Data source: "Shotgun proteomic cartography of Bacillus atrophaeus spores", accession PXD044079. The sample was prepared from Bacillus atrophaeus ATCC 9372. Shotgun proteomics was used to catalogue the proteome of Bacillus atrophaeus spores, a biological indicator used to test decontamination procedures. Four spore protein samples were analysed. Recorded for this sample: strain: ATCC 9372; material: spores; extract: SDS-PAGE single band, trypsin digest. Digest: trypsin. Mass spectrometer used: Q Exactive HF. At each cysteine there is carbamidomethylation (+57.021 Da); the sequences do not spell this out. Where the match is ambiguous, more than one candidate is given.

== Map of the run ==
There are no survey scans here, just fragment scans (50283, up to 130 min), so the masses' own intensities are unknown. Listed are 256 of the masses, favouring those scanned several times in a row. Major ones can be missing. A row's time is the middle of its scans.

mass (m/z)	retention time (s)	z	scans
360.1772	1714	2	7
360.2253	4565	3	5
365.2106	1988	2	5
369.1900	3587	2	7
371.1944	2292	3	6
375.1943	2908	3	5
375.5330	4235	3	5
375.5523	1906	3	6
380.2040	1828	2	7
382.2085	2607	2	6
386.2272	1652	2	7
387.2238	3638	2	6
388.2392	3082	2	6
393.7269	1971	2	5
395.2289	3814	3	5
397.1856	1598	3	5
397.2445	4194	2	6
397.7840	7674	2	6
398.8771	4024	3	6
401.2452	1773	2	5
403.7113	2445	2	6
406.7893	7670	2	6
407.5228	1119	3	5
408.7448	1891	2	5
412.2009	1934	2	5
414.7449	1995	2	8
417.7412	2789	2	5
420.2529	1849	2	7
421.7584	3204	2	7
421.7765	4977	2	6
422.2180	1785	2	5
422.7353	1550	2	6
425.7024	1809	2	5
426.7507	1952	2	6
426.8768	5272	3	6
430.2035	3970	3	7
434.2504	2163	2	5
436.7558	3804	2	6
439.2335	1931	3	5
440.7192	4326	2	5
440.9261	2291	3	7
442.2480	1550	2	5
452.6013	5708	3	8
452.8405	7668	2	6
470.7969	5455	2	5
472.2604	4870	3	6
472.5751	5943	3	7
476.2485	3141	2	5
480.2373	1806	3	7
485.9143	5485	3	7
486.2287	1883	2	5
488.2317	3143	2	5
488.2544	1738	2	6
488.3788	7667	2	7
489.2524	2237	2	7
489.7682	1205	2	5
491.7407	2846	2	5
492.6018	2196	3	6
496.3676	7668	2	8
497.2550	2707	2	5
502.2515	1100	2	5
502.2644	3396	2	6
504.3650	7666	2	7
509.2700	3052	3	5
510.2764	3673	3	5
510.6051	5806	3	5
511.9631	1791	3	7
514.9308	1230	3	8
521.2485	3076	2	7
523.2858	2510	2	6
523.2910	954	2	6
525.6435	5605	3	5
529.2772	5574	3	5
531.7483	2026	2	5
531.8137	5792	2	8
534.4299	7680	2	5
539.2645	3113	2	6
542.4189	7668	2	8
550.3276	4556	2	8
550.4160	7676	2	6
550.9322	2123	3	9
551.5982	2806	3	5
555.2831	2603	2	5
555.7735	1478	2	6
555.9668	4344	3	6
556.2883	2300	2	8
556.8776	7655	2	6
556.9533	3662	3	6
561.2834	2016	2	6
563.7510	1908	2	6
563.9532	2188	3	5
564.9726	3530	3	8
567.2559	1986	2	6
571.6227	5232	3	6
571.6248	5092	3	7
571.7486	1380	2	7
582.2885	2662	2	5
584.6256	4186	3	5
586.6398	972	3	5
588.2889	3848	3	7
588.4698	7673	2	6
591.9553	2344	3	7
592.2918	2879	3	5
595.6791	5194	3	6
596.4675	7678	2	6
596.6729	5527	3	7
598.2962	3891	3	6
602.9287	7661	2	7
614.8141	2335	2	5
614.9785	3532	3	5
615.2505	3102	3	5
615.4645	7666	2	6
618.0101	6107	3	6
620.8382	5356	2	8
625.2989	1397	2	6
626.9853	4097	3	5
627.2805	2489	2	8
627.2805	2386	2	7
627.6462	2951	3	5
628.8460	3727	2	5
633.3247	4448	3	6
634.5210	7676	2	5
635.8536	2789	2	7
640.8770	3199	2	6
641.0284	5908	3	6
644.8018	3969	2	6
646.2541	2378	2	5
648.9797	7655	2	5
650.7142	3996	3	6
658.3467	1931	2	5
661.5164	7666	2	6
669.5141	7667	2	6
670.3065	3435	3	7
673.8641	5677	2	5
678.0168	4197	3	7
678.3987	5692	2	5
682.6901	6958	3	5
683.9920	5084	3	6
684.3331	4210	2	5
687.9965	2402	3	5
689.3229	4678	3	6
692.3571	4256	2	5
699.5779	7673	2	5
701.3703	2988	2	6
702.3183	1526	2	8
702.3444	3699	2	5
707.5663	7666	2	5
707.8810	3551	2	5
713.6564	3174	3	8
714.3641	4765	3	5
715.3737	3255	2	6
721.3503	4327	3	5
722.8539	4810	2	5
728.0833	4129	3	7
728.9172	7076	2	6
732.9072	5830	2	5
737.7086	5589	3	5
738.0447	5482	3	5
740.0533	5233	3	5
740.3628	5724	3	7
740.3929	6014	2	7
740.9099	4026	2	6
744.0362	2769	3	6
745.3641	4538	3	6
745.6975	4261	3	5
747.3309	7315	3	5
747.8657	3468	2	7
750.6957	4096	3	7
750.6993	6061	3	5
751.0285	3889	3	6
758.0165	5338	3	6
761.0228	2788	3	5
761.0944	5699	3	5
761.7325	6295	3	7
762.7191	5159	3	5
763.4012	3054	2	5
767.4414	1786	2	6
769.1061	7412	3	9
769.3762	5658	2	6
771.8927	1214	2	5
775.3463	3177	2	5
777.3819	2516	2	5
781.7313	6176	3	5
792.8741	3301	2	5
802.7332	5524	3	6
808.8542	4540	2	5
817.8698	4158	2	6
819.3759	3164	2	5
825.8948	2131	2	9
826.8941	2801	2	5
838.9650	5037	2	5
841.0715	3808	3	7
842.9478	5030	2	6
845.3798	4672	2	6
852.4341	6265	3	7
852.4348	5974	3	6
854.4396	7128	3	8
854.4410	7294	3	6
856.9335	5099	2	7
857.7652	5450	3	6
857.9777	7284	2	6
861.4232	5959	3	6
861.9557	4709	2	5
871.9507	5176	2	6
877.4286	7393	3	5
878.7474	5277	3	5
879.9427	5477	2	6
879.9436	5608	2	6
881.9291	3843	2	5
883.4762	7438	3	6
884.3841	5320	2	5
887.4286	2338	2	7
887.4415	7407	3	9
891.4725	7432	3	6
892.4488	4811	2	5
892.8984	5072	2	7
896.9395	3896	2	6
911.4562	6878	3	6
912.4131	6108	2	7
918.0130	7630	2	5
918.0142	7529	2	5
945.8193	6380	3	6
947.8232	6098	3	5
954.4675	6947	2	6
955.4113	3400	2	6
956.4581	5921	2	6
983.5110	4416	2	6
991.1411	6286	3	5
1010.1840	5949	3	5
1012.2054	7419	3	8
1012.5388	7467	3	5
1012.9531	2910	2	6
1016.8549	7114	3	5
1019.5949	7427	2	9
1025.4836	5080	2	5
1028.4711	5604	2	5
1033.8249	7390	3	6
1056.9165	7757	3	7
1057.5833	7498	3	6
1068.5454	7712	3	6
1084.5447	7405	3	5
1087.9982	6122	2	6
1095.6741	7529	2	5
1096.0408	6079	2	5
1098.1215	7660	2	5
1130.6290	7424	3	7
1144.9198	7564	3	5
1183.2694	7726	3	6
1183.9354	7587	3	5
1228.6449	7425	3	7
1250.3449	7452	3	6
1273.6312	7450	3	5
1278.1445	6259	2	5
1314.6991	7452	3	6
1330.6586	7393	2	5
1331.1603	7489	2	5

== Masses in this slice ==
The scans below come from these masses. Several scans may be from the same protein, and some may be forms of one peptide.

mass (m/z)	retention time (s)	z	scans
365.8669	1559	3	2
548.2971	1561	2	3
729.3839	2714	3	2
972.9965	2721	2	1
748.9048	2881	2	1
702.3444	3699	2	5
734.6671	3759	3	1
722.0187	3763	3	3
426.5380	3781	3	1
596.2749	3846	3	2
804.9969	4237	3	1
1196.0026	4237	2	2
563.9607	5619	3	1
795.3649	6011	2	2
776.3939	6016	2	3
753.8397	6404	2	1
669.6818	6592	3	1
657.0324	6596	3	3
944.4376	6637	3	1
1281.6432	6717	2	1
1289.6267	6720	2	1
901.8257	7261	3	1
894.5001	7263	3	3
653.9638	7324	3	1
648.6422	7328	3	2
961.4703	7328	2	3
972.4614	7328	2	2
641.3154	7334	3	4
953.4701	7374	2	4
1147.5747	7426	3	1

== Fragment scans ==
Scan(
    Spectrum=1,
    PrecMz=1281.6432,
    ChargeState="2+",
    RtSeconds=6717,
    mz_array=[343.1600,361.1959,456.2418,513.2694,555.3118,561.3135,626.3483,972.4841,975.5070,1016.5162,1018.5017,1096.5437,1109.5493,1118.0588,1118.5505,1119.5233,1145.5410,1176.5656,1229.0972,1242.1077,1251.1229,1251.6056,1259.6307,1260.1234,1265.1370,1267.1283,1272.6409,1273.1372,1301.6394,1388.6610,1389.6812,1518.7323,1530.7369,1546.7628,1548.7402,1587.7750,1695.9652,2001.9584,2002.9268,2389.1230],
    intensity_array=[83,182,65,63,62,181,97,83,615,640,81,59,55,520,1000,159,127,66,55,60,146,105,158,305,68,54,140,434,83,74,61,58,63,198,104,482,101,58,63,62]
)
Peptide: VLDGAVAVLDAQSGVEPQTETVWR + a sodium ion in place of a proton (+21.982 Da) (site open) - toss-up, 40%
Source protein: Elongation factor G (fusA, A0ABN3ZF15), if the peptide is right
Labelled peaks: 361.1959 = y(2); 561.3135 = y(4); 1016.5162 = y(8); 1145.5410 = y(9); 1301.6394 = y(11); 1388.6610 = y(12); 1587.7750 = y(14); 1118.0588 = y(21)^2+; 456.2418 = b(5); 555.3118 = b(6); 626.3483 = b(7); 975.5070 = b(10); 1546.7628 = b(16); 2001.9584 = b(20); 1109.5493 = y(21)-NH3^2+; 1272.6409 = prec-H2O^2+; 1273.1372 = prec-NH3^2+; 343.1600 = DGAV internal

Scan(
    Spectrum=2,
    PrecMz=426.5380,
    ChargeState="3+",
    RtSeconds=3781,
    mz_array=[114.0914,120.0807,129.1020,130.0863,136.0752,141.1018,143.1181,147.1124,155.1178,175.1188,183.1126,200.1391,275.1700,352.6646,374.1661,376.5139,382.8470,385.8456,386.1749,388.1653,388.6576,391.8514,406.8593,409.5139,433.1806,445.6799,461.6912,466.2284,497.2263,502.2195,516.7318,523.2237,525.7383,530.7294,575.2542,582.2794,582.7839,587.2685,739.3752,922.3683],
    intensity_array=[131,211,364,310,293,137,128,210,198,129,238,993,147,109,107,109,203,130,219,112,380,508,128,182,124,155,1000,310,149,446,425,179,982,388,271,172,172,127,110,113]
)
Peptide: NIGIMAHIDAGK + a calcium ion in place of two protons (+37.947 Da) (site open) - toss-up, 40%
Source protein: Elongation factor G (fusA, A0ABN3ZF15), if the peptide is right
Labelled peaks: 147.1124 = y(1); 275.1700 = y(3); 497.2263 = y(9)^2+; 525.7383 = y(10)^2+; 582.2794 = y(11)^2+; 502.2195 = b(9)^2+; 129.1020 = y(1)-H2O; 130.0863 = y(1)-NH3; 516.7318 = y(10)-H2O^2+; 200.1391 = a(2); 582.7839 = y(11)^2+ 13C

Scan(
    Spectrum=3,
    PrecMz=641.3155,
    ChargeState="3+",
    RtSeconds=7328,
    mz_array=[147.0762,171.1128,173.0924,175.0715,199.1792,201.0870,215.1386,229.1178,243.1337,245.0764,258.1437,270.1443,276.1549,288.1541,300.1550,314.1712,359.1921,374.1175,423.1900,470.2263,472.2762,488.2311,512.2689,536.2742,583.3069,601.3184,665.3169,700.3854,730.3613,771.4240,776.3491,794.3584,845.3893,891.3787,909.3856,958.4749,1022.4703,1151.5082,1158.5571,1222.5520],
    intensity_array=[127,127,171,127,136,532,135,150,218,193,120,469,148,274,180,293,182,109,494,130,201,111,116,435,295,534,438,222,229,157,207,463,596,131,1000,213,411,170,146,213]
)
Peptide: SSLIEAVAELDEELM(ox)EK - near certain, 99%
Source protein: Elongation factor G (fusA, A0ABN3ZF15)
Labelled peaks: 276.1549 = y(2); 423.1900 = y(3); 536.2742 = y(4); 665.3169 = y(5); 794.3584 = y(6); 909.3856 = y(7); 1022.4703 = y(8); 1151.5082 = y(9); 1222.5520 = y(10); 175.0715 = b(2); 288.1541 = b(3); 601.3184 = b(6); 700.3854 = b(7); 771.4240 = b(8); 258.1437 = y(2)-H2O; 359.1921 = y(3)-CH4SO; 472.2762 = y(4)-CH4SO; 730.3613 = y(6)-CH4SO; 776.3491 = y(6)-H2O; 845.3893 = y(7)-CH4SO; 891.3787 = y(7)-H2O; 958.4749 = y(8)-CH4SO; 1158.5571 = y(10)-CH4SO; 270.1443 = b(3)-H2O; 512.2689 = b(5)-H2O; 583.3069 = b(6)-H2O; 147.0762 = a(2); 171.1128 = AV internal; 173.0924 = EA-CO internal; 201.0870 = EA internal; 215.1386 = IE-CO internal; 229.1178 = LD internal; 243.1337 = IE internal; 245.0764 = DE internal; 300.1550 = EAV internal; 314.1712 = IEA internal; 374.1175 = DEE internal

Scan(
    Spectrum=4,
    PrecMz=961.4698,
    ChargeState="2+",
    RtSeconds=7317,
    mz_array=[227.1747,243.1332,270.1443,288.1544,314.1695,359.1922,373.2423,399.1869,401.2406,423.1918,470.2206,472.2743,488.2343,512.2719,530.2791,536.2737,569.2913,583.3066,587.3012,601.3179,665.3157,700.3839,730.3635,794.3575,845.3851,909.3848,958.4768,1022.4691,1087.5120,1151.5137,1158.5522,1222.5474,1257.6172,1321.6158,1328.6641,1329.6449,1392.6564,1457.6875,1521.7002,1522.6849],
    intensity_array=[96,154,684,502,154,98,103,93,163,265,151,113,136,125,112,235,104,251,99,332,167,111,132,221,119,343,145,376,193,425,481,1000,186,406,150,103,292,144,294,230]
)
Same neutral mass as scan 3, at another charge and at about the same time. Shared peaks include scan 3's y(3), y(4), y(5), y(6), y(7), y(8), y(9) and y(10).
Peptide: SSLIEAVAELDEELM(ox)EK - near certain, 99%
Source protein: Elongation factor G (fusA, A0ABN3ZF15)
Labelled peaks: 423.1918 = y(3); 536.2737 = y(4); 665.3157 = y(5); 794.3575 = y(6); 909.3848 = y(7); 1022.4691 = y(8); 1151.5137 = y(9); 1222.5474 = y(10); 1321.6158 = y(11); 1392.6564 = y(12); 1521.7002 = y(13); 288.1544 = b(3); 401.2406 = b(4); 530.2791 = b(5); 601.3179 = b(6); 700.3839 = b(7); 1257.6172 = b(12); 359.1922 = y(3)-CH4SO; 472.2743 = y(4)-CH4SO; 730.3635 = y(6)-CH4SO; 845.3851 = y(7)-CH4SO; 958.4768 = y(8)-CH4SO; 1087.5120 = y(9)-CH4SO; 1158.5522 = y(10)-CH4SO; 1457.6875 = y(13)-CH4SO; 270.1443 = b(3)-H2O; 512.2719 = b(5)-H2O; 583.3066 = b(6)-H2O; 373.2423 = a(4); 227.1747 = LI internal; 243.1332 = IE internal; 314.1695 = IEA internal

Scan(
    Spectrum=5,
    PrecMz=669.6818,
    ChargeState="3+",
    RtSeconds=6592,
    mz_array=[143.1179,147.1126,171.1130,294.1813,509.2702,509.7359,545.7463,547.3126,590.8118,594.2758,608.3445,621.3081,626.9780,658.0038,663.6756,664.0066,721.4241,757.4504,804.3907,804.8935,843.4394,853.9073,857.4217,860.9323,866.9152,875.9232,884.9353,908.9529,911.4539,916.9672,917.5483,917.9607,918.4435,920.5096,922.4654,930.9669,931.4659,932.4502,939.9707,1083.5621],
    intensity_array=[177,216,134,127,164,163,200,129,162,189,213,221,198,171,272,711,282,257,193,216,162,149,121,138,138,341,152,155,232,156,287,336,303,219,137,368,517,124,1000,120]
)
Peptide: KGTLNVEFYPVLVGSAFK and a calcium ion in place of two protons (+37.947 Da), position not fixed by the fragments - very likely, 90%
Source protein: Elongation factor G (fusA, A0ABN3ZF15)
Labelled peaks: 147.1126 = y(1); 294.1813 = y(2); 509.2702 = y(5); 608.3445 = y(6); 721.4241 = y(7); 917.5483 = y(9); 804.3907 = y(14)^2+; 860.9323 = y(15)^2+; 911.4539 = y(16)^2+; 939.9707 = y(17)^2+; 626.9780 = y(17)^3+; 545.7463 = b(9)^2+; 594.2758 = b(10)^2+; 857.4217 = b(16)^2+; 930.9669 = b(17)^2+; 931.4659 = y(17)-NH3^2+; 663.6756 = prec-H2O^3+; 664.0066 = prec-NH3^3+; 804.8935 = y(14)^2+ 13C

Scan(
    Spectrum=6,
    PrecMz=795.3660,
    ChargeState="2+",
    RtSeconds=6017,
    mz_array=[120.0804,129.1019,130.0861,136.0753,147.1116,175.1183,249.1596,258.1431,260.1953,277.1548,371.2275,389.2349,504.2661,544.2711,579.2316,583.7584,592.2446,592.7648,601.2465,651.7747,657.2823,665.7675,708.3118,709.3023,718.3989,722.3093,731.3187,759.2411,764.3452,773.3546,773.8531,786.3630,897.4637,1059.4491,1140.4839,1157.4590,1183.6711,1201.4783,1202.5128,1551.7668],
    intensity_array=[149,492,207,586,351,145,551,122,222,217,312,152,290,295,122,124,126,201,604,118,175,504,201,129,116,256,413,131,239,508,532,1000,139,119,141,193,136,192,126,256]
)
Peptide: YLEGEEITIDELK with a calcium ion in place of two protons (+37.947 Da); the site is not settled - very likely, 90%
Source protein: Elongation factor G (fusA, A0ABN3ZF15)
Labelled peaks: 147.1116 = y(1); 260.1953 = y(2); 389.2349 = y(3); 504.2661 = y(4); 718.3989 = y(6); 657.2823 = y(11)^2+; 277.1548 = b(2); 759.2411 = b(6); 1201.4783 = b(10); 129.1019 = y(1)-H2O; 130.0861 = y(1)-NH3; 371.2275 = y(3)-H2O; 249.1596 = a(2); 786.3630 = prec-H2O^2+; 136.0753 = Y immonium

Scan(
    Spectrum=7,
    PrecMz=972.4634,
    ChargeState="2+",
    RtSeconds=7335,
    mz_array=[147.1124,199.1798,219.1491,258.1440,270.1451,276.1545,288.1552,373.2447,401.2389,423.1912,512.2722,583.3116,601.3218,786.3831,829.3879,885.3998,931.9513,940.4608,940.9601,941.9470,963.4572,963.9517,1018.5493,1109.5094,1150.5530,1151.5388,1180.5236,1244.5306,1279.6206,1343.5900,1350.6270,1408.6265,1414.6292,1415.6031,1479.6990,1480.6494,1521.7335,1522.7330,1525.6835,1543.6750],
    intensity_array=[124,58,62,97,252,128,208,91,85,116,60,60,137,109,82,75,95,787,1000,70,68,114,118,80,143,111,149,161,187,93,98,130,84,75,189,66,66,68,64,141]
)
Compared with scan 4, this peptide measures about 21.99 Da heavier. Shared peaks include scan 4's b(3), b(4), b(6) and y(3). Moved by the same mass: scan 4's b(12) to 1279.6206, y(10) to 1244.5306, y(11) to 1343.5900, y(12) to 1414.6292, y(13) to 1543.6750.
Peptide: SSLIEAVAELDEELM(ox)EK with a sodium ion in place of a proton (+21.982 Da); the site is not settled - very likely, 90%
Source protein: Elongation factor G (fusA, A0ABN3ZF15)
Labelled peaks: 147.1124 = y(1); 276.1545 = y(2); 423.1912 = y(3); 1244.5306 = y(10); 1343.5900 = y(11); 1414.6292 = y(12); 1543.6750 = y(13); 288.1552 = b(3); 401.2389 = b(4); 601.3218 = b(6); 1150.5530 = b(11); 1279.6206 = b(12); 1408.6265 = b(13); 1521.7335 = b(14); 258.1440 = y(2)-H2O; 1525.6835 = y(13)-H2O; 270.1451 = b(3)-H2O; 512.2722 = b(5)-H2O; 583.3116 = b(6)-H2O; 373.2447 = a(4); 940.4608 = prec-CH4SO^2+; 963.4572 = prec-H2O^2+; 963.9517 = prec-NH3^2+; 940.9601 = prec-CH4SO^2+ 13C; 1522.7330 = b(14) 13C

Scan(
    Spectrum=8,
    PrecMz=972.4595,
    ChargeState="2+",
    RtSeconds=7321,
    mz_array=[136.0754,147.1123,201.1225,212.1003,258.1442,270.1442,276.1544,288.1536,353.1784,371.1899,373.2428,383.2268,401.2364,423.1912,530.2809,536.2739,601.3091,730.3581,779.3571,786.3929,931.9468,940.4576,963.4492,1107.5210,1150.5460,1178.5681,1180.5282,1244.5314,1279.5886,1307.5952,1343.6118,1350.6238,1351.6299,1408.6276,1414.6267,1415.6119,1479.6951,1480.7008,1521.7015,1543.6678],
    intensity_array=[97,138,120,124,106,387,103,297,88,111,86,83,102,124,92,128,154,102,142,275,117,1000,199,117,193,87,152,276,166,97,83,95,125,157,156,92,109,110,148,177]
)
The same precursor as scan 7 and at about the same time. The peaks in common include scan 7's b(14), y(1), y(2), y(3), y(10), y(11), y(12) and y(13).
Peptide: SSLIEAVAELDEELM(ox)EK and a sodium ion in place of a proton (+21.982 Da), position not fixed by the fragments - very likely, 90%
Source protein: Elongation factor G (fusA, A0ABN3ZF15)
Labelled peaks: 147.1123 = y(1); 276.1544 = y(2); 423.1912 = y(3); 536.2739 = y(4); 1244.5314 = y(10); 1343.6118 = y(11); 1414.6267 = y(12); 1543.6678 = y(13); 288.1536 = b(3); 401.2364 = b(4); 530.2809 = b(5); 601.3091 = b(6); 1150.5460 = b(11); 1279.5886 = b(12); 1408.6276 = b(13); 1521.7015 = b(14); 258.1442 = y(2)-H2O; 730.3581 = y(6)-CH4SO; 1180.5282 = y(10)-CH4SO; 1350.6238 = y(12)-CH4SO; 270.1442 = b(3)-H2O; 383.2268 = b(4)-H2O; 373.2428 = a(4); 940.4576 = prec-CH4SO^2+; 963.4492 = prec-H2O^2+; 201.1225 = SL internal; 371.1899 = EAVA internal; 1351.6299 = y(12)-CH4SO 13C

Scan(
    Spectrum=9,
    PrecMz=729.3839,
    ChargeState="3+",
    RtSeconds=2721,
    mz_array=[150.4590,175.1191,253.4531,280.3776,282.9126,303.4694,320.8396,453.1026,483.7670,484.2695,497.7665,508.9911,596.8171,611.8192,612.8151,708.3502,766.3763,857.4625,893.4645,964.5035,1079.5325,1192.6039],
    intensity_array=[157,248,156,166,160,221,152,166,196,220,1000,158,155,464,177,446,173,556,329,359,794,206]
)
Peptide: TRNIGIMAHIDAGKTTTTER - very likely, 90%
Source protein: Elongation factor G (fusA, A0ABN3ZF15)
Labelled peaks: 175.1191 = y(1); 708.3502 = y(6); 893.4645 = y(8); 964.5035 = y(9); 1079.5325 = y(10); 1192.6039 = y(11); 596.8171 = y(11)^2+; 766.3763 = y(14)^2+; 857.4625 = b(8); 497.7665 = b(9)^2+; 611.8192 = b(11)^2+

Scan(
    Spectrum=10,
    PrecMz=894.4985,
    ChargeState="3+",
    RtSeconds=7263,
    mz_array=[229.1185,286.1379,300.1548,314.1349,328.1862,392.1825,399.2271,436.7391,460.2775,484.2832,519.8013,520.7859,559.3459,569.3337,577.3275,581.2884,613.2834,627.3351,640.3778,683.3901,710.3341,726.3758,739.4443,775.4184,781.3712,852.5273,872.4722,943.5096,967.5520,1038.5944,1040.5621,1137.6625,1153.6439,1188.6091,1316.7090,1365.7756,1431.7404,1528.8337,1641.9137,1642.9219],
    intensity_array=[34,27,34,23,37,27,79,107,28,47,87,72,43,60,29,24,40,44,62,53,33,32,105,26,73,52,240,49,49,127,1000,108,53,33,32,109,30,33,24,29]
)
Peptide: NKGVQLVLDAVLDYLPAPTDVEAIK - near certain, 99%
Source protein: Elongation factor G (fusA, A0ABN3ZF15)
Labelled peaks: 460.2775 = y(4); 559.3459 = y(5); 775.4184 = y(7); 872.4722 = y(8); 436.7391 = y(8)^2+; 943.5096 = y(9); 1040.5621 = y(10); 520.7859 = y(10)^2+; 1153.6439 = y(11); 577.3275 = y(11)^2+; 1316.7090 = y(12); 1431.7404 = y(13); 640.3778 = b(6); 739.4443 = b(7); 852.5273 = b(8); 967.5520 = b(9); 484.2832 = b(9)^2+; 1038.5944 = b(10); 519.8013 = b(10)^2+; 1137.6625 = b(11); 569.3337 = b(11)^2+; 1365.7756 = b(13); 683.3901 = b(13)^2+; 1528.8337 = b(14); 1641.9137 = b(15); 229.1185 = LD internal; 286.1379 = DAV internal; 300.1548 = LDA internal; 314.1349 = PTD internal; 328.1862 = VLD internal; 392.1825 = LDY internal; 399.2271 = VLDA internal; 581.2884 = PAPTDV internal; 613.2834 = PTDVEA internal; 1642.9219 = b(15) 13C

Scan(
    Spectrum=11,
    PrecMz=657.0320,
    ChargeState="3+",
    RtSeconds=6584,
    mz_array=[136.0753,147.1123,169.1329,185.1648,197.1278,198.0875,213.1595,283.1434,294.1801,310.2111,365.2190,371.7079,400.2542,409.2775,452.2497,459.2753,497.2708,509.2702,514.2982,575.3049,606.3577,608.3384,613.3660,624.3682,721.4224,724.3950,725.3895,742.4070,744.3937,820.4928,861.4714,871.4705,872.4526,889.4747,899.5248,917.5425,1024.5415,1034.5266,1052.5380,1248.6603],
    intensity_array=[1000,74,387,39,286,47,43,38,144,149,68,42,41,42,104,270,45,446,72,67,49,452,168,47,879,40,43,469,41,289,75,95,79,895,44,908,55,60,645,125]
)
Against scan 5, this peptide measures about 37.95 Da lighter. Shared peaks include scan 5's y(1), y(2), y(5), y(6), y(7) and y(9). Shifted by that mass, divided by the ion's charge: that scan's b(10)^2+ to 575.3049.
Peptide: KGTLNVEFYPVLVGSAFK - near certain, 99%
Source protein: Elongation factor G (fusA, A0ABN3ZF15)
Labelled peaks: 147.1123 = y(1); 294.1801 = y(2); 365.2190 = y(3); 452.2497 = y(4); 509.2702 = y(5); 608.3384 = y(6); 721.4224 = y(7); 820.4928 = y(8); 917.5425 = y(9); 459.2753 = y(9)^2+; 400.2542 = b(4); 514.2982 = b(5); 613.3660 = b(6); 742.4070 = b(7); 371.7079 = b(7)^2+; 889.4747 = b(8); 1052.5380 = b(9); 575.3049 = b(10)^2+; 1248.6603 = b(11); 899.5248 = y(9)-H2O; 497.2708 = b(5)-NH3; 724.3950 = b(7)-H2O; 871.4705 = b(8)-H2O; 872.4526 = b(8)-NH3; 1034.5266 = b(9)-H2O; 1024.5415 = a(9); 169.1329 = PV-CO internal; 185.1648 = VL-CO internal; 197.1278 = PV internal; 213.1595 = VL internal; 310.2111 = PVL internal; 409.2775 = PVLV internal; 136.0753 = Y immonium

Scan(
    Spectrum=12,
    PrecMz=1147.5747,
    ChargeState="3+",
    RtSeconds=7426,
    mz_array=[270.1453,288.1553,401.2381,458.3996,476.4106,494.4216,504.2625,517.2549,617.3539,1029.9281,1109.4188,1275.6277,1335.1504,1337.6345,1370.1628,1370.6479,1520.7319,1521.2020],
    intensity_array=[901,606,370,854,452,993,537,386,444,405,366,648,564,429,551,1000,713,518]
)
Peptide: SSLIEAVAELDEELMEKYLEGEEITIDELK picked at isotope +2 - toss-up, 60%
Source protein: Elongation factor G (fusA, A0ABN3ZF15), if the peptide is right
Labelled peaks: 504.2625 = y(4); 617.3539 = y(5); 1275.6277 = y(11); 1370.1628 = y(23)^2+; 288.1553 = b(3); 401.2381 = b(4); 270.1453 = b(3)-H2O

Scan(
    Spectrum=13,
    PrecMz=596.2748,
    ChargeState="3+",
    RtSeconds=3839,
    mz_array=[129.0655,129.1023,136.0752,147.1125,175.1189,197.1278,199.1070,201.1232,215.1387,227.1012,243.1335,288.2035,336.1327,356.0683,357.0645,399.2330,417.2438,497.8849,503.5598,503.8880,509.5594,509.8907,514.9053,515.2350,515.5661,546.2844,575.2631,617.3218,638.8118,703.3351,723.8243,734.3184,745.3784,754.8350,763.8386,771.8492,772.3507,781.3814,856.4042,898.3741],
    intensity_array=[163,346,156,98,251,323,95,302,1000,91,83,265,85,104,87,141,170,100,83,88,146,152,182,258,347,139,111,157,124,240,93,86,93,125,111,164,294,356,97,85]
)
Peptide: EIPEEYKEQAEELR, carrying an aluminium ion in place of three protons (+23.958 Da) at an undetermined site - very likely, 90%
Source protein: Elongation factor G (fusA, A0ABN3ZF15)
Labelled peaks: 175.1189 = y(1); 288.2035 = y(2); 417.2438 = y(3); 546.2844 = y(4); 617.3218 = y(5); 745.3784 = y(6); 898.3741 = y(7); 515.5661 = y(12)^3+; 243.1335 = b(2); 399.2330 = y(3)-H2O; 763.8386 = y(12)-H2O^2+; 215.1387 = a(2); 136.0752 = Y immonium

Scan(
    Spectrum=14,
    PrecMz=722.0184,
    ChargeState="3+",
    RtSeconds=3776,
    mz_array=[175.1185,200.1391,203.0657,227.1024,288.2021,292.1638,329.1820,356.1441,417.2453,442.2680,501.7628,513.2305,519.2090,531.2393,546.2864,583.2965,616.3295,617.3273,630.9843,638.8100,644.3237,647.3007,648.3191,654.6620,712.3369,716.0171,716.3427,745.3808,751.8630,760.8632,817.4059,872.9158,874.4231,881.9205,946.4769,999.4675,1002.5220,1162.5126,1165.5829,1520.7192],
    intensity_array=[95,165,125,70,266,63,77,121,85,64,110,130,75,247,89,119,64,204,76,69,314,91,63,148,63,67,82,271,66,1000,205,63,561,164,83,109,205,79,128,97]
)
Relative to scan 13, this peptide measures about 377.23 Da heavier. The peaks in common include scan 13's y(1), y(2), y(3), y(4), y(5) and y(6).
Peptide: SDAKEIPEEYKEQAEELR - near certain, 99%
Source protein: Elongation factor G (fusA, A0ABN3ZF15)
Labelled peaks: 175.1185 = y(1); 288.2021 = y(2); 417.2453 = y(3); 546.2864 = y(4); 617.3273 = y(5); 745.3808 = y(6); 874.4231 = y(7); 1002.5220 = y(8); 501.7628 = y(8)^2+; 1165.5829 = y(9); 583.2965 = y(9)^2+; 712.3369 = y(11)^2+; 1520.7192 = y(12); 760.8632 = y(12)^2+; 817.4059 = y(13)^2+; 881.9205 = y(14)^2+; 630.9843 = y(15)^3+; 654.6620 = y(16)^3+; 203.0657 = b(2); 531.2393 = b(5); 644.3237 = b(6); 999.4675 = b(9); 638.8100 = y(10)-H2O^2+; 751.8630 = y(12)-H2O^2+; 872.9158 = y(14)-H2O^2+; 513.2305 = b(5)-H2O; 616.3295 = a(6); 716.0171 = prec-H2O^3+; 716.3427 = prec-NH3^3+; 200.1391 = AK internal; 227.1024 = PE internal; 292.1638 = YK internal; 329.1820 = AKE internal; 356.1441 = PEE internal; 442.2680 = AKEI internal; 519.2090 = PEEY internal; 647.3007 = PEEYK internal

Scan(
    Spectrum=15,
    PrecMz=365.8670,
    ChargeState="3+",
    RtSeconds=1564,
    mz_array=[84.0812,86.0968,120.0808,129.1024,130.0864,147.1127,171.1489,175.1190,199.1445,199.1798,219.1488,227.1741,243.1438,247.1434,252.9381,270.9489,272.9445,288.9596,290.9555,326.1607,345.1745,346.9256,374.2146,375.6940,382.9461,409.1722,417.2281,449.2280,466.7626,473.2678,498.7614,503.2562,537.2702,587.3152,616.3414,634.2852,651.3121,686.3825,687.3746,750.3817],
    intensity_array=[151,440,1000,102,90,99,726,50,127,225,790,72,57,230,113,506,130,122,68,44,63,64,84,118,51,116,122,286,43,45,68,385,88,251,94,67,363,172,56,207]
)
Peptide: VVFVNKM(ox)DK - near certain, 99%
Source protein: Elongation factor G (fusA, A0ABN3ZF15)
Labelled peaks: 147.1127 = y(1); 409.1722 = y(3); 537.2702 = y(4); 651.3121 = y(5); 326.1607 = y(5)^2+; 750.3817 = y(6); 375.6940 = y(6)^2+; 449.2280 = y(7)^2+; 498.7614 = y(8)^2+; 199.1445 = b(2); 129.1024 = y(1)-H2O; 130.0864 = y(1)-NH3; 345.1745 = y(3)-CH4SO; 473.2678 = y(4)-CH4SO; 587.3152 = y(5)-CH4SO; 634.2852 = y(5)-NH3; 686.3825 = y(6)-CH4SO; 417.2281 = y(7)-CH4SO^2+; 466.7626 = y(8)-CH4SO^2+; 171.1489 = a(2); 219.1488 = VF-CO internal; 243.1438 = NK internal; 247.1434 = VF internal; 84.0812 = K-NH3 immonium; 120.0808 = F immonium

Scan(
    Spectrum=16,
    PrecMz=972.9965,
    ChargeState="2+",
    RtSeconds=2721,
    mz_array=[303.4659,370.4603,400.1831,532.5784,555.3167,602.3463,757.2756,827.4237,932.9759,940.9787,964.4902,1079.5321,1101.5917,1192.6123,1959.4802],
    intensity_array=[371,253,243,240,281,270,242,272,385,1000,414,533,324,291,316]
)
Relative to scan 9, the neutral mass is about 241.15 Da lighter. The peaks in common include scan 9's y(9), y(10) and y(11).
Peptide: NIGIM(ox)AHIDAGKTTTTER - toss-up, 60%
Source protein: Elongation factor G (fusA, A0ABN3ZF15), if the peptide is right
Labelled peaks: 964.4902 = y(9); 1079.5321 = y(10); 1192.6123 = y(11)

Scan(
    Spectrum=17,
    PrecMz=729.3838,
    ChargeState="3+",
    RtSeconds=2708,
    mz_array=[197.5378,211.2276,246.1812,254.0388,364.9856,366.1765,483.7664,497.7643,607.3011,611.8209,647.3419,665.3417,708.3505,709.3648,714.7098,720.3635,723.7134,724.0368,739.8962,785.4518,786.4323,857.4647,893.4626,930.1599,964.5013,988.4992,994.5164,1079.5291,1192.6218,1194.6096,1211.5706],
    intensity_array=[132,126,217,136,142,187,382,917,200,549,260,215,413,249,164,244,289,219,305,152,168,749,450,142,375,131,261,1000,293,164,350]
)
The same precursor as scan 9 and at about the same time. Recurring here: scan 9's b(8), b(9)^2+, b(11)^2+, y(6), y(8), y(9), y(10) and y(11).
Peptide: TRNIGIMAHIDAGKTTTTER - very likely, 90%
Source protein: Elongation factor G (fusA, A0ABN3ZF15)
Labelled peaks: 607.3011 = y(5); 708.3505 = y(6); 893.4626 = y(8); 964.5013 = y(9); 1079.5291 = y(10); 1192.6218 = y(11); 665.3417 = y(12)^2+; 786.4323 = b(7); 857.4647 = b(8); 994.5164 = b(9); 497.7643 = b(9)^2+; 611.8209 = b(11)^2+; 647.3419 = b(12)^2+; 739.8962 = b(14)^2+; 723.7134 = prec-NH3^3+; 366.1765 = HID internal

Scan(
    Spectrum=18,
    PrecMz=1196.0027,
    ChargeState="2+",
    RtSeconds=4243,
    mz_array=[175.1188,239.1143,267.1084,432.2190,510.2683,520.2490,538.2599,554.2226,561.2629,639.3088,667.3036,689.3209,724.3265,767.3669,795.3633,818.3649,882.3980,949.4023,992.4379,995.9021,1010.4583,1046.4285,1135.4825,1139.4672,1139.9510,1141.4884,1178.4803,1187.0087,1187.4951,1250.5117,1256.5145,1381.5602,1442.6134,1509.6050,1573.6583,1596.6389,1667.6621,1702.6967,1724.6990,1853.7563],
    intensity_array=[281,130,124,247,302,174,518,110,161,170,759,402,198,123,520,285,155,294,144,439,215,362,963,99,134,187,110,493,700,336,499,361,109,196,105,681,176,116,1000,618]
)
Peptide: IGETHEGASQMDWMEQEQER - near certain, 99%
Source protein: Elongation factor G (fusA, A0ABN3ZF15)
Labelled peaks: 175.1188 = y(1); 432.2190 = y(3); 561.2629 = y(4); 689.3209 = y(5); 818.3649 = y(6); 949.4023 = y(7); 1135.4825 = y(8); 1250.5117 = y(9); 1381.5602 = y(10); 1509.6050 = y(11); 1596.6389 = y(12); 1667.6621 = y(13); 1724.6990 = y(14); 1853.7563 = y(15); 995.9021 = y(16)^2+; 1046.4285 = y(17)^2+; 1139.4672 = y(19)^2+; 538.2599 = b(5); 667.3036 = b(6); 724.3265 = b(7); 795.3633 = b(8); 882.3980 = b(9); 1010.4583 = b(10); 1141.4884 = b(11); 1256.5145 = b(12); 1442.6134 = b(13); 1573.6583 = b(14); 1702.6967 = b(15); 520.2490 = b(5)-H2O; 992.4379 = b(10)-H2O; 510.2683 = a(5); 639.3088 = a(6); 767.3669 = a(8); 1187.0087 = prec-H2O^2+; 1187.4951 = prec-NH3^2+; 239.1143 = TH internal; 267.1084 = HE internal

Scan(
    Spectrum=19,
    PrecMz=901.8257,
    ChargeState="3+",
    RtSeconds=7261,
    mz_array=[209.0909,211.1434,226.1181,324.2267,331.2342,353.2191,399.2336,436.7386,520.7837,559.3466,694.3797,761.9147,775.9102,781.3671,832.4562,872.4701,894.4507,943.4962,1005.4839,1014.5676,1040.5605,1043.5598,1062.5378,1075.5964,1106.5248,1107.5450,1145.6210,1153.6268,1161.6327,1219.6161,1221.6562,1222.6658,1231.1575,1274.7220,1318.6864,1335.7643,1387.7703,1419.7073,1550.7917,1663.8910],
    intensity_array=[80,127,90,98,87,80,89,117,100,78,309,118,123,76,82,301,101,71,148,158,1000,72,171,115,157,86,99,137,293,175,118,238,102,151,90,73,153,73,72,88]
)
Peptide: NKGVQLVLDAVLDYLPAPTDVEAIK and a sodium ion in place of a proton (+21.982 Da), position not fixed by the fragments - toss-up, 40%
Source protein: Elongation factor G (fusA, A0ABN3ZF15), if the peptide is right
Labelled peaks: 331.2342 = y(3); 559.3466 = y(5); 872.4701 = y(8); 436.7386 = y(8)^2+; 943.4962 = y(9); 1040.5605 = y(10); 520.7837 = y(10)^2+; 1153.6268 = y(11); 1231.1575 = y(23)^2+; 399.2336 = b(4); 1387.7703 = b(13); 694.3797 = b(13)^2+; 1550.7917 = b(14); 775.9102 = b(14)^2+; 1663.8910 = b(15); 832.4562 = b(15)^2+; 1222.6658 = y(23)-NH3^2+; 226.1181 = b(2)-NH3; 1043.5598 = b(10)-NH3; 211.1434 = LP internal

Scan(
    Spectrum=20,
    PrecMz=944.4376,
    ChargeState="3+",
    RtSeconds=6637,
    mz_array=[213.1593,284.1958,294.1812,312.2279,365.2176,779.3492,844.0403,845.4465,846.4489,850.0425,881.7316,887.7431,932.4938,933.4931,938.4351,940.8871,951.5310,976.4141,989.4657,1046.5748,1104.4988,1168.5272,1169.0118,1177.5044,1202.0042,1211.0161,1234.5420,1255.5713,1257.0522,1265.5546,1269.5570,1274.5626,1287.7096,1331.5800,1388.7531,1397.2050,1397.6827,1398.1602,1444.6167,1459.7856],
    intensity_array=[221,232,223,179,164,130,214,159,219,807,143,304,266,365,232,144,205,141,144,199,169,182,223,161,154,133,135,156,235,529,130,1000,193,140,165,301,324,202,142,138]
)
Peptide: GILPDSNEEVVRESSDDAPFSALAFK with a calcium ion in place of two protons (+37.947 Da); the site is not settled - toss-up, 40%
Source protein: Elongation factor G (fusA, A0ABN3ZF15), if the peptide is right
Labelled peaks: 294.1812 = y(2); 365.2176 = y(3); 951.5310 = y(9); 1168.5272 = y(21)^2+; 1274.5626 = y(23)^2+; 850.0425 = y(23)^3+; 887.7431 = y(24)^3+; 284.1958 = b(3); 940.8871 = b(17)^2+; 976.4141 = b(18)^2+; 1177.5044 = b(22)^2+; 1269.5570 = b(24)^2+; 1265.5546 = y(23)-H2O^2+; 938.4351 = prec-H2O^3+

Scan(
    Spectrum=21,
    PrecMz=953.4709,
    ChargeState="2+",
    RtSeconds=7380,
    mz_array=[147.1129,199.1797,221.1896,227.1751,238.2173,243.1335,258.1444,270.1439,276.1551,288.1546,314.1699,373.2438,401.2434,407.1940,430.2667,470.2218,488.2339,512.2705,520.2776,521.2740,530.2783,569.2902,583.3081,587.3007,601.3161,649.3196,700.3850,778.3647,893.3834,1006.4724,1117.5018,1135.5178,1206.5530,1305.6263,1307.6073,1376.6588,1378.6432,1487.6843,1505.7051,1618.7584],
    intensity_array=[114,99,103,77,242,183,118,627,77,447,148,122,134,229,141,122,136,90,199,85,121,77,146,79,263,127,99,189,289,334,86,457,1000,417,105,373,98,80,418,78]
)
Against scan 3, this peptide measures about 16.00 Da lighter. The peaks in common include scan 3's b(3), b(6), b(7) and y(2). Moved by the same mass: scan 3's y(3) to 407.1940, y(4) to 520.2776, y(5) to 649.3196, y(6) to 778.3647, y(7) to 893.3834.
Peptide: SSLIEAVAELDEELMEK - near certain, 99%
Source protein: Elongation factor G (fusA, A0ABN3ZF15)
Labelled peaks: 147.1129 = y(1); 276.1551 = y(2); 407.1940 = y(3); 520.2776 = y(4); 649.3196 = y(5); 778.3647 = y(6); 893.3834 = y(7); 1006.4724 = y(8); 1135.5178 = y(9); 1206.5530 = y(10); 1305.6263 = y(11); 1376.6588 = y(12); 1505.7051 = y(13); 288.1546 = b(3); 401.2434 = b(4); 530.2783 = b(5); 601.3161 = b(6); 700.3850 = b(7); 258.1444 = y(2)-H2O; 1117.5018 = y(9)-H2O; 1487.6843 = y(13)-H2O; 270.1439 = b(3)-H2O; 512.2705 = b(5)-H2O; 583.3081 = b(6)-H2O; 373.2438 = a(4); 199.1797 = LI-CO internal; 227.1751 = LI internal; 243.1335 = IE internal; 314.1699 = IEA internal

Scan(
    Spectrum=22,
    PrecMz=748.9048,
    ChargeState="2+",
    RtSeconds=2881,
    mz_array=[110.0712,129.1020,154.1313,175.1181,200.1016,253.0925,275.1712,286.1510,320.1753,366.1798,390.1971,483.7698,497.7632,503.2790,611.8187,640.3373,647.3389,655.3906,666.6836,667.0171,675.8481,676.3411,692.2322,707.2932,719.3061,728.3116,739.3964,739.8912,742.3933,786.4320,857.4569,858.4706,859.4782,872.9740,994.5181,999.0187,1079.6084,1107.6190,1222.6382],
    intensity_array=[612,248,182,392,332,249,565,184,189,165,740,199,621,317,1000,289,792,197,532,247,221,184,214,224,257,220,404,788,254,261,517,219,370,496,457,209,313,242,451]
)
Relative to scan 17, this peptide measures about 689.33 Da lighter. Shared peaks include scan 17's b(7), b(8), b(9), b(9)^2+, b(11)^2+ and b(12)^2+. Moved by the same mass: that scan's y(9) to 275.1712 (y(3) here), y(10) to 390.1971 (y(4) here), y(11) to 503.2790 (y(5) here).
Peptide: TRNIGIMAHIDAGK - near certain, 99%
Source protein: Elongation factor G (fusA, A0ABN3ZF15)
Labelled peaks: 275.1712 = y(3); 390.1971 = y(4); 503.2790 = y(5); 640.3373 = y(6); 655.3906 = b(6); 786.4320 = b(7); 857.4569 = b(8); 994.5181 = b(9); 497.7632 = b(9)^2+; 1107.6190 = b(10); 1222.6382 = b(11); 611.8187 = b(11)^2+; 647.3389 = b(12)^2+; 675.8481 = b(13)^2+; 129.1020 = y(1)-H2O; 1079.6084 = a(10); 739.8912 = prec-H2O^2+; 110.0712 = H immonium

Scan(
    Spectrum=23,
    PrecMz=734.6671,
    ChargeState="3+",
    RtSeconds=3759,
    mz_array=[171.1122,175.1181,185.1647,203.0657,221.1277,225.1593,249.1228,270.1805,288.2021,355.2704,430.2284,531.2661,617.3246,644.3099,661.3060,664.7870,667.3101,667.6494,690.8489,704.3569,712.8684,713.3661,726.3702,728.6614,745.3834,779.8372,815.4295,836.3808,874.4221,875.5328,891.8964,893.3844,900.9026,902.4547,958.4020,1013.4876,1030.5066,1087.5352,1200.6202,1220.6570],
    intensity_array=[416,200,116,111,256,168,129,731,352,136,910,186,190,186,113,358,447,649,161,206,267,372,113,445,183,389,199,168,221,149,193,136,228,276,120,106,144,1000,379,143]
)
Against scan 14, this peptide measures about 37.95 Da heavier. Recurring here: that scan's b(2), y(1), y(2), y(5), y(6) and y(7). Shifted by that mass, divided by the ion's charge: scan 14's y(12)^2+ to 779.8372, y(13)^2+ to 836.3808, y(14)^2+ to 900.9026, y(16)^3+ to 667.3101.
Peptide: SDAKEIPEEYKEQAEELR + a calcium ion in place of two protons (+37.947 Da) (site open) - very likely, 90%
Source protein: Elongation factor G (fusA, A0ABN3ZF15)
Labelled peaks: 175.1181 = y(1); 288.2021 = y(2); 617.3246 = y(5); 745.3834 = y(6); 874.4221 = y(7); 779.8372 = y(12)^2+; 836.3808 = y(13)^2+; 900.9026 = y(14)^2+; 667.3101 = y(16)^3+; 203.0657 = b(2); 664.7870 = b(11)^2+; 893.3844 = b(15)^2+; 891.8964 = y(14)-H2O^2+; 728.6614 = prec-H2O^3+; 667.6494 = y(16)^3+ 13C

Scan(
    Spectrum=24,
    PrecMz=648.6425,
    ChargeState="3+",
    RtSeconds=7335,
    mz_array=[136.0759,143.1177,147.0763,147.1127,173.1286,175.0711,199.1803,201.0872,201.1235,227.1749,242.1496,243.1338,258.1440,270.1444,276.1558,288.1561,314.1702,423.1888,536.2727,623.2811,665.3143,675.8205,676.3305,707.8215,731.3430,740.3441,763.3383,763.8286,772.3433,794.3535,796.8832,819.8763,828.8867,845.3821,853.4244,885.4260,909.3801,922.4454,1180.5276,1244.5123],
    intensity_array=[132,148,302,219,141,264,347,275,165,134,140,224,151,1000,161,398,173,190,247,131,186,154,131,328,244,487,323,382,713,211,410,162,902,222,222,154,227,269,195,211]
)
The same neutral mass as scan 8, at another charge and at about the same time. The peaks in common include scan 8's b(3), y(1), y(2), y(3), y(4) and y(10).
Peptide: SSLIEAVAELDEELM(ox)EK, carrying a sodium ion in place of a proton (+21.982 Da) at an undetermined site - very likely, 90%
Source protein: Elongation factor G (fusA, A0ABN3ZF15)
Labelled peaks: 147.1127 = y(1); 276.1558 = y(2); 423.1888 = y(3); 536.2727 = y(4); 665.3143 = y(5); 794.3535 = y(6); 909.3801 = y(7); 1244.5123 = y(10); 707.8215 = y(12)^2+; 772.3433 = y(13)^2+; 828.8867 = y(14)^2+; 885.4260 = y(15)^2+; 175.0711 = b(2); 288.1561 = b(3); 922.4454 = b(9); 258.1440 = y(2)-H2O; 845.3821 = y(7)-CH4SO; 1180.5276 = y(10)-CH4SO; 675.8205 = y(12)-CH4SO^2+; 740.3441 = y(13)-CH4SO^2+; 763.3383 = y(13)-H2O^2+; 763.8286 = y(13)-NH3^2+; 796.8832 = y(14)-CH4SO^2+; 819.8763 = y(14)-H2O^2+; 853.4244 = y(15)-CH4SO^2+; 270.1444 = b(3)-H2O; 147.0763 = a(2); 173.1286 = SL-CO internal; 199.1803 = LI-CO internal; 201.0872 = EA internal; 201.1235 = SL internal; 227.1749 = LI internal; 242.1496 = AVA internal; 243.1338 = IE internal; 314.1702 = IEA internal

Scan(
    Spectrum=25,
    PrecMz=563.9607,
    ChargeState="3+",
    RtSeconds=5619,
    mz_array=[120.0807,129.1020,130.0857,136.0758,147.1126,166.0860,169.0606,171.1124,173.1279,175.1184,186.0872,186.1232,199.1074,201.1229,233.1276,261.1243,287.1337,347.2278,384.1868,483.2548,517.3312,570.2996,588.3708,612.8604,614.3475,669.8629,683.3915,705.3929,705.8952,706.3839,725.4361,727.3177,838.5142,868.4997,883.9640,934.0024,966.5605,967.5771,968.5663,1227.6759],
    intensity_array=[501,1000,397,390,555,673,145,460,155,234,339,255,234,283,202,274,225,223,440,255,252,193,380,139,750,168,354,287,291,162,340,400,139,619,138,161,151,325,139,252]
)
Peptide: VM(ox)TDPYVGKLTFFR - very likely, 90%
Source protein: Elongation factor G (fusA, A0ABN3ZF15)
Labelled peaks: 175.1184 = y(1); 570.2996 = y(4); 683.3915 = y(5); 868.4997 = y(7); 967.5771 = y(8); 1227.6759 = y(10); 614.3475 = y(10)^2+; 120.0807 = F immonium; 136.0758 = Y immonium

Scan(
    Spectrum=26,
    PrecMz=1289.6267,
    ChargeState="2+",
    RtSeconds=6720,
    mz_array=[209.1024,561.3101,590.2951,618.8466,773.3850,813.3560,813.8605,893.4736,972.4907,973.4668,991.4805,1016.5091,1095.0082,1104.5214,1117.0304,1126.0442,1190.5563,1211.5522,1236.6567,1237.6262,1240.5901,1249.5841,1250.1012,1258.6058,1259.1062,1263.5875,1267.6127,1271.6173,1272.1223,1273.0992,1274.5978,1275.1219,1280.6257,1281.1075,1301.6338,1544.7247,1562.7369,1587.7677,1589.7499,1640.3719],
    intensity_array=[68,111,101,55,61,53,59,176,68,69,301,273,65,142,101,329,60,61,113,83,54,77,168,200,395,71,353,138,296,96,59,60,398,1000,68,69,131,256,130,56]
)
Peptide: VLDGAVAVLDAQSGVEPQTETVWR and a calcium ion in place of two protons (+37.947 Da), position not fixed by the fragments - toss-up, 40%
Source protein: Elongation factor G (fusA, A0ABN3ZF15), if the peptide is right
Labelled peaks: 561.3101 = y(4); 1016.5091 = y(8); 1301.6338 = y(11); 1587.7677 = y(14); 1126.0442 = y(21)^2+; 991.4805 = b(10); 1190.5563 = b(12); 1562.7369 = b(16); 773.3850 = y(6)-H2O; 1117.0304 = y(21)-H2O^2+; 973.4668 = b(10)-H2O; 1544.7247 = b(16)-H2O; 1280.6257 = prec-H2O^2+; 1281.1075 = prec-NH3^2+

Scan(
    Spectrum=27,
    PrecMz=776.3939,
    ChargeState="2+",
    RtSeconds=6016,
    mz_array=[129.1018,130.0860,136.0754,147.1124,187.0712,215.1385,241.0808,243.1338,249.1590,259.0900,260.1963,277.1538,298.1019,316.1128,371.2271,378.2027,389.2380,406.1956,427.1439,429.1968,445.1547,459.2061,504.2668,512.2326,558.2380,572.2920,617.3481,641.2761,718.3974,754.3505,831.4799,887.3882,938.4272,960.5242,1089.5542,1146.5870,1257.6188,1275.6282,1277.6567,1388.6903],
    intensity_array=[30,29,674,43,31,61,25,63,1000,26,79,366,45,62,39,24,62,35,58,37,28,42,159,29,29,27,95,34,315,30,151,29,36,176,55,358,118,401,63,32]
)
Against scan 6, the neutral mass is about 37.94 Da lighter. The peaks in common include scan 6's b(2), y(1), y(2), y(3), y(4) and y(6).
Peptide: YLEGEEITIDELK - near certain, 99%
Source protein: Elongation factor G (fusA, A0ABN3ZF15)
Labelled peaks: 147.1124 = y(1); 260.1963 = y(2); 389.2380 = y(3); 504.2668 = y(4); 617.3481 = y(5); 718.3974 = y(6); 831.4799 = y(7); 960.5242 = y(8); 1146.5870 = y(10); 1275.6282 = y(11); 277.1538 = b(2); 406.1956 = b(3); 129.1018 = y(1)-H2O; 130.0860 = y(1)-NH3; 371.2271 = y(3)-H2O; 1257.6188 = y(11)-H2O; 249.1590 = a(2); 378.2027 = a(3); 187.0712 = EG internal; 215.1385 = IT internal; 241.0808 = EE-H2O internal; 243.1338 = LE internal; 259.0900 = EE internal; 298.1019 = EGE-H2O internal; 316.1128 = EGE internal; 429.1968 = LEGE internal; 445.1547 = EGEE internal; 459.2061 = TIDE internal; 136.0754 = Y immonium

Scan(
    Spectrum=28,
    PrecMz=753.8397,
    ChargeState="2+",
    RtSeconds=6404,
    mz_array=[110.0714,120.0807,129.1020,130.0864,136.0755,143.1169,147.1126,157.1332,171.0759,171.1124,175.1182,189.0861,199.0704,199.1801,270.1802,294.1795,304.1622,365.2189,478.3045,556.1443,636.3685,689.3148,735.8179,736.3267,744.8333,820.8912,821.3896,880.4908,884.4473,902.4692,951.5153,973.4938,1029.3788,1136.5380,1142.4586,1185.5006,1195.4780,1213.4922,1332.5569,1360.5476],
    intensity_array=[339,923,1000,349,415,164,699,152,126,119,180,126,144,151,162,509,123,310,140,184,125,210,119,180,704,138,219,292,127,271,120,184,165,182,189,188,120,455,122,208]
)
Peptide: ESSDDAPFSALAFK + a sodium ion in place of a proton (+21.982 Da) (site open) - very likely, 90%
Source protein: Elongation factor G (fusA, A0ABN3ZF15)
Labelled peaks: 147.1126 = y(1); 294.1795 = y(2); 365.2189 = y(3); 478.3045 = y(4); 636.3685 = y(6); 880.4908 = y(8); 951.5153 = y(9); 689.3148 = y(13)^2+; 556.1443 = b(5); 1029.3788 = b(10); 1142.4586 = b(11); 1213.4922 = b(12); 1360.5476 = b(13); 129.1020 = y(1)-H2O; 130.0864 = y(1)-NH3; 199.0704 = b(2)-H2O; 1195.4780 = b(12)-H2O; 189.0861 = a(2); 1185.5006 = a(12); 1332.5569 = a(13); 744.8333 = prec-H2O^2+; 120.0807 = F immonium

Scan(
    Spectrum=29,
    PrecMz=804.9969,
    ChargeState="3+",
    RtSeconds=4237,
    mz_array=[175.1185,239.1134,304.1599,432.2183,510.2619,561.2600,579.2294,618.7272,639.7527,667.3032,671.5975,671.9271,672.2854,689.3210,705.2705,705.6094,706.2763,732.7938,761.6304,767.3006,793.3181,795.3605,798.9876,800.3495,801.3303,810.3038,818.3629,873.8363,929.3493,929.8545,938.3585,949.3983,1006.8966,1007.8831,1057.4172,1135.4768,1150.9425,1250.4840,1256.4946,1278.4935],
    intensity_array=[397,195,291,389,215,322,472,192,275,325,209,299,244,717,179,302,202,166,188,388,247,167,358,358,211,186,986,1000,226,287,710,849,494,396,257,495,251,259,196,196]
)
Against scan 18, this peptide measures about 21.98 Da heavier. Recurring here: scan 18's b(8), y(1), y(3), y(4), y(5), y(6), y(7) and y(8). Shifted by that mass, divided by the ion's charge: that scan's b(12) to 1278.4935, y(16)^2+ to 1006.8966, y(17)^2+ to 1057.4172.
Peptide: IGETHEGASQMDWMEQEQER plus a sodium ion in place of a proton (+21.982 Da), site not determined - very likely, 90%
Source protein: Elongation factor G (fusA, A0ABN3ZF15)
Labelled peaks: 175.1185 = y(1); 304.1599 = y(2); 432.2183 = y(3); 561.2600 = y(4); 689.3210 = y(5); 818.3629 = y(6); 949.3983 = y(7); 1135.4768 = y(8); 873.8363 = y(14)^2+; 938.3585 = y(15)^2+; 1006.8966 = y(16)^2+; 1057.4172 = y(17)^2+; 767.3006 = y(19)^3+; 667.3032 = b(6); 795.3605 = b(8); 1278.4935 = b(12); 639.7527 = b(12)^2+; 732.7938 = b(13)^2+; 672.2854 = y(5)-NH3; 800.3495 = y(6)-H2O; 801.3303 = y(6)-NH3; 929.3493 = y(15)-H2O^2+; 929.8545 = y(15)-NH3^2+; 798.9876 = prec-H2O^3+; 239.1134 = TH internal

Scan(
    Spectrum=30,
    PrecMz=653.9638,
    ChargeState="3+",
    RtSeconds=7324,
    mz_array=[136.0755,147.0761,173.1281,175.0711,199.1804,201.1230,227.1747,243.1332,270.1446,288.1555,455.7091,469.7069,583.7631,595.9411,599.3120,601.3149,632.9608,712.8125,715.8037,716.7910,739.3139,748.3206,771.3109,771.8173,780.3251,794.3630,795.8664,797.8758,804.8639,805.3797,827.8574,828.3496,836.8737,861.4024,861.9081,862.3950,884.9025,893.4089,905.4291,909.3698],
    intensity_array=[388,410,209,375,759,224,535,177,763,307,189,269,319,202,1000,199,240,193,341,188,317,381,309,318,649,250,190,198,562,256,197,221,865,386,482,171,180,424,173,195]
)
Peptide: SSLIEAVAELDEELM(ox)EK and a calcium ion in place of two protons (+37.947 Da), position not fixed by the fragments - toss-up, 40%
Source protein: Elongation factor G (fusA, A0ABN3ZF15), if the peptide is right
Labelled peaks: 794.3630 = y(6); 715.8037 = y(12)^2+; 780.3251 = y(13)^2+; 836.8737 = y(14)^2+; 893.4089 = y(15)^2+; 595.9411 = y(15)^3+; 175.0711 = b(2); 288.1555 = b(3); 601.3149 = b(6); 748.3206 = y(13)-CH4SO^2+; 771.3109 = y(13)-H2O^2+; 771.8173 = y(13)-NH3^2+; 804.8639 = y(14)-CH4SO^2+; 827.8574 = y(14)-H2O^2+; 828.3496 = y(14)-NH3^2+; 884.9025 = y(15)-NH3^2+; 270.1446 = b(3)-H2O; 147.0761 = a(2); 173.1281 = SL-CO internal; 199.1804 = LI-CO internal; 201.1230 = SL internal; 227.1747 = LI internal; 243.1332 = IE internal

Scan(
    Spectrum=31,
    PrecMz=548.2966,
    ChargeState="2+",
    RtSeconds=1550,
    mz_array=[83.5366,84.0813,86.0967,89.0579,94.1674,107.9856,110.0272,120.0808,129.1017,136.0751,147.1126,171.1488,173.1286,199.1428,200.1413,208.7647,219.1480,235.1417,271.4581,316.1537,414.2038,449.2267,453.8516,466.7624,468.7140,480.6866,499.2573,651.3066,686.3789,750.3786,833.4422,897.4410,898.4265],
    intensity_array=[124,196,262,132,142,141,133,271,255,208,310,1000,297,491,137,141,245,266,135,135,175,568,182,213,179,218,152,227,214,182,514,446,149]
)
Same neutral mass as scan 15, at another charge and at about the same time. Recurring here: scan 15's b(2), y(1), y(5), y(6) and y(7)^2+.
Peptide: VVFVNKM(ox)DK - near certain, 99%
Source protein: Elongation factor G (fusA, A0ABN3ZF15)
Labelled peaks: 147.1126 = y(1); 651.3066 = y(5); 750.3786 = y(6); 897.4410 = y(7); 449.2267 = y(7)^2+; 199.1428 = b(2); 129.1017 = y(1)-H2O; 686.3789 = y(6)-CH4SO; 833.4422 = y(7)-CH4SO; 171.1488 = a(2); 84.0813 = K-NH3 immonium; 120.0808 = F immonium

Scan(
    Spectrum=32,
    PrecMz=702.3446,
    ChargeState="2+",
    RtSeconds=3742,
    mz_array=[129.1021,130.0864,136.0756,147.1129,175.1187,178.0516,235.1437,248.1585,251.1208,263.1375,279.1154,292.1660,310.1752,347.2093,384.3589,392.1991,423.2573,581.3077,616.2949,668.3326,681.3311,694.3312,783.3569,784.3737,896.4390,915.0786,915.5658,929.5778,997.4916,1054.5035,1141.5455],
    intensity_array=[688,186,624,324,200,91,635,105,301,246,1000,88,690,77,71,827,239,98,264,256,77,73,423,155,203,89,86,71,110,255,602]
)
Peptide: VYSGTLDSGSYVR - near certain, 99%
Source protein: Elongation factor G (fusA, A0ABN3ZF15)
Labelled peaks: 175.1187 = y(1); 581.3077 = y(5); 668.3326 = y(6); 783.3569 = y(7); 896.4390 = y(8); 997.4916 = y(9); 1054.5035 = y(10); 1141.5455 = y(11); 263.1375 = b(2); 235.1437 = a(2); 136.0756 = Y immonium

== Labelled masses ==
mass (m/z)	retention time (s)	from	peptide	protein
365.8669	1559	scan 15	VVFVNKM(ox)DK	fusA
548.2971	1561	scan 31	VVFVNKM(ox)DK	fusA
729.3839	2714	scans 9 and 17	TRNIGIMAHIDAGKTTTTER	fusA
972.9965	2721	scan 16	NIGIM(ox)AHIDAGKTTTTER (uncertain)	fusA, if the peptide is right
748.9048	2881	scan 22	TRNIGIMAHIDAGK	fusA
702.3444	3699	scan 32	VYSGTLDSGSYVR	fusA
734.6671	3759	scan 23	SDAKEIPEEYKEQAEELR with a calcium ion in place of two protons (+37.947 Da) (unlocalised)	fusA
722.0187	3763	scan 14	SDAKEIPEEYKEQAEELR	fusA
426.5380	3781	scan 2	NIGIMAHIDAGK plus a calcium ion in place of two protons (+37.947 Da), site not determined (only a guess)	fusA, if the peptide is right
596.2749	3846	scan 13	EIPEEYKEQAEELR plus an aluminium ion in place of three protons (+23.958 Da), site not determined	fusA
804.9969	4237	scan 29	IGETHEGASQMDWMEQEQER with a sodium ion in place of a proton (+21.982 Da); the site is not settled	fusA
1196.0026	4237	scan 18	IGETHEGASQMDWMEQEQER	fusA
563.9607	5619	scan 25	VM(ox)TDPYVGKLTFFR	fusA
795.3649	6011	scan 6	YLEGEEITIDELK with a calcium ion in place of two protons (+37.947 Da); the site is not settled	fusA
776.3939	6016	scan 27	YLEGEEITIDELK	fusA
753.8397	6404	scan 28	ESSDDAPFSALAFK with a sodium ion in place of a proton (+21.982 Da) (unlocalised)	fusA
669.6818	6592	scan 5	KGTLNVEFYPVLVGSAFK, carrying a calcium ion in place of two protons (+37.947 Da) at an undetermined site	fusA
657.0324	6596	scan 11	KGTLNVEFYPVLVGSAFK	fusA
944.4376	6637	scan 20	GILPDSNEEVVRESSDDAPFSALAFK plus a calcium ion in place of two protons (+37.947 Da), site not determined (only a guess)	fusA, if the peptide is right
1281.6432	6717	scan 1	VLDGAVAVLDAQSGVEPQTETVWR and a sodium ion in place of a proton (+21.982 Da), position not fixed by the fragments (only a guess)	fusA, if the peptide is right
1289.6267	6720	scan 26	VLDGAVAVLDAQSGVEPQTETVWR, carrying a calcium ion in place of two protons (+37.947 Da) at an undetermined site (only a guess)	fusA, if the peptide is right
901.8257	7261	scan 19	NKGVQLVLDAVLDYLPAPTDVEAIK plus a sodium ion in place of a proton (+21.982 Da), site not determined (only a guess)	fusA, if the peptide is right
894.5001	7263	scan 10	NKGVQLVLDAVLDYLPAPTDVEAIK	fusA
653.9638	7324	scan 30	SSLIEAVAELDEELM(ox)EK plus a calcium ion in place of two protons (+37.947 Da), site not determined (only a guess)	fusA, if the peptide is right
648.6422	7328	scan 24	SSLIEAVAELDEELM(ox)EK with a sodium ion in place of a proton (+21.982 Da) (unlocalised)	fusA
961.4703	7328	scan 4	SSLIEAVAELDEELM(ox)EK	fusA
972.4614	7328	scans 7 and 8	SSLIEAVAELDEELM(ox)EK with a sodium ion in place of a proton (+21.982 Da) (unlocalised)	fusA
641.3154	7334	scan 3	SSLIEAVAELDEELM(ox)EK	fusA
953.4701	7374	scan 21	SSLIEAVAELDEELMEK	fusA
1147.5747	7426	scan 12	SSLIEAVAELDEELMEKYLEGEEITIDELK picked at isotope +2 (uncertain)	fusA, if the peptide is right

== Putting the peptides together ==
- Scans 3, 4, 5, 6, 7, 8, 9, 10, 11, 13, 14, 15, 17, 18, 21, 22, 23, 24, 25, 27, 28, 29, 31 and 32: 13 peptides of Elongation factor G (fusA, A0ABN3ZF15). These scans cover residues 10-29, 40-59, 131-139, 194-241, 246-288 and 301-341 of its 692 residues. Scans 1, 2, 12, 16, 19, 20, 26 and 30 may belong here too.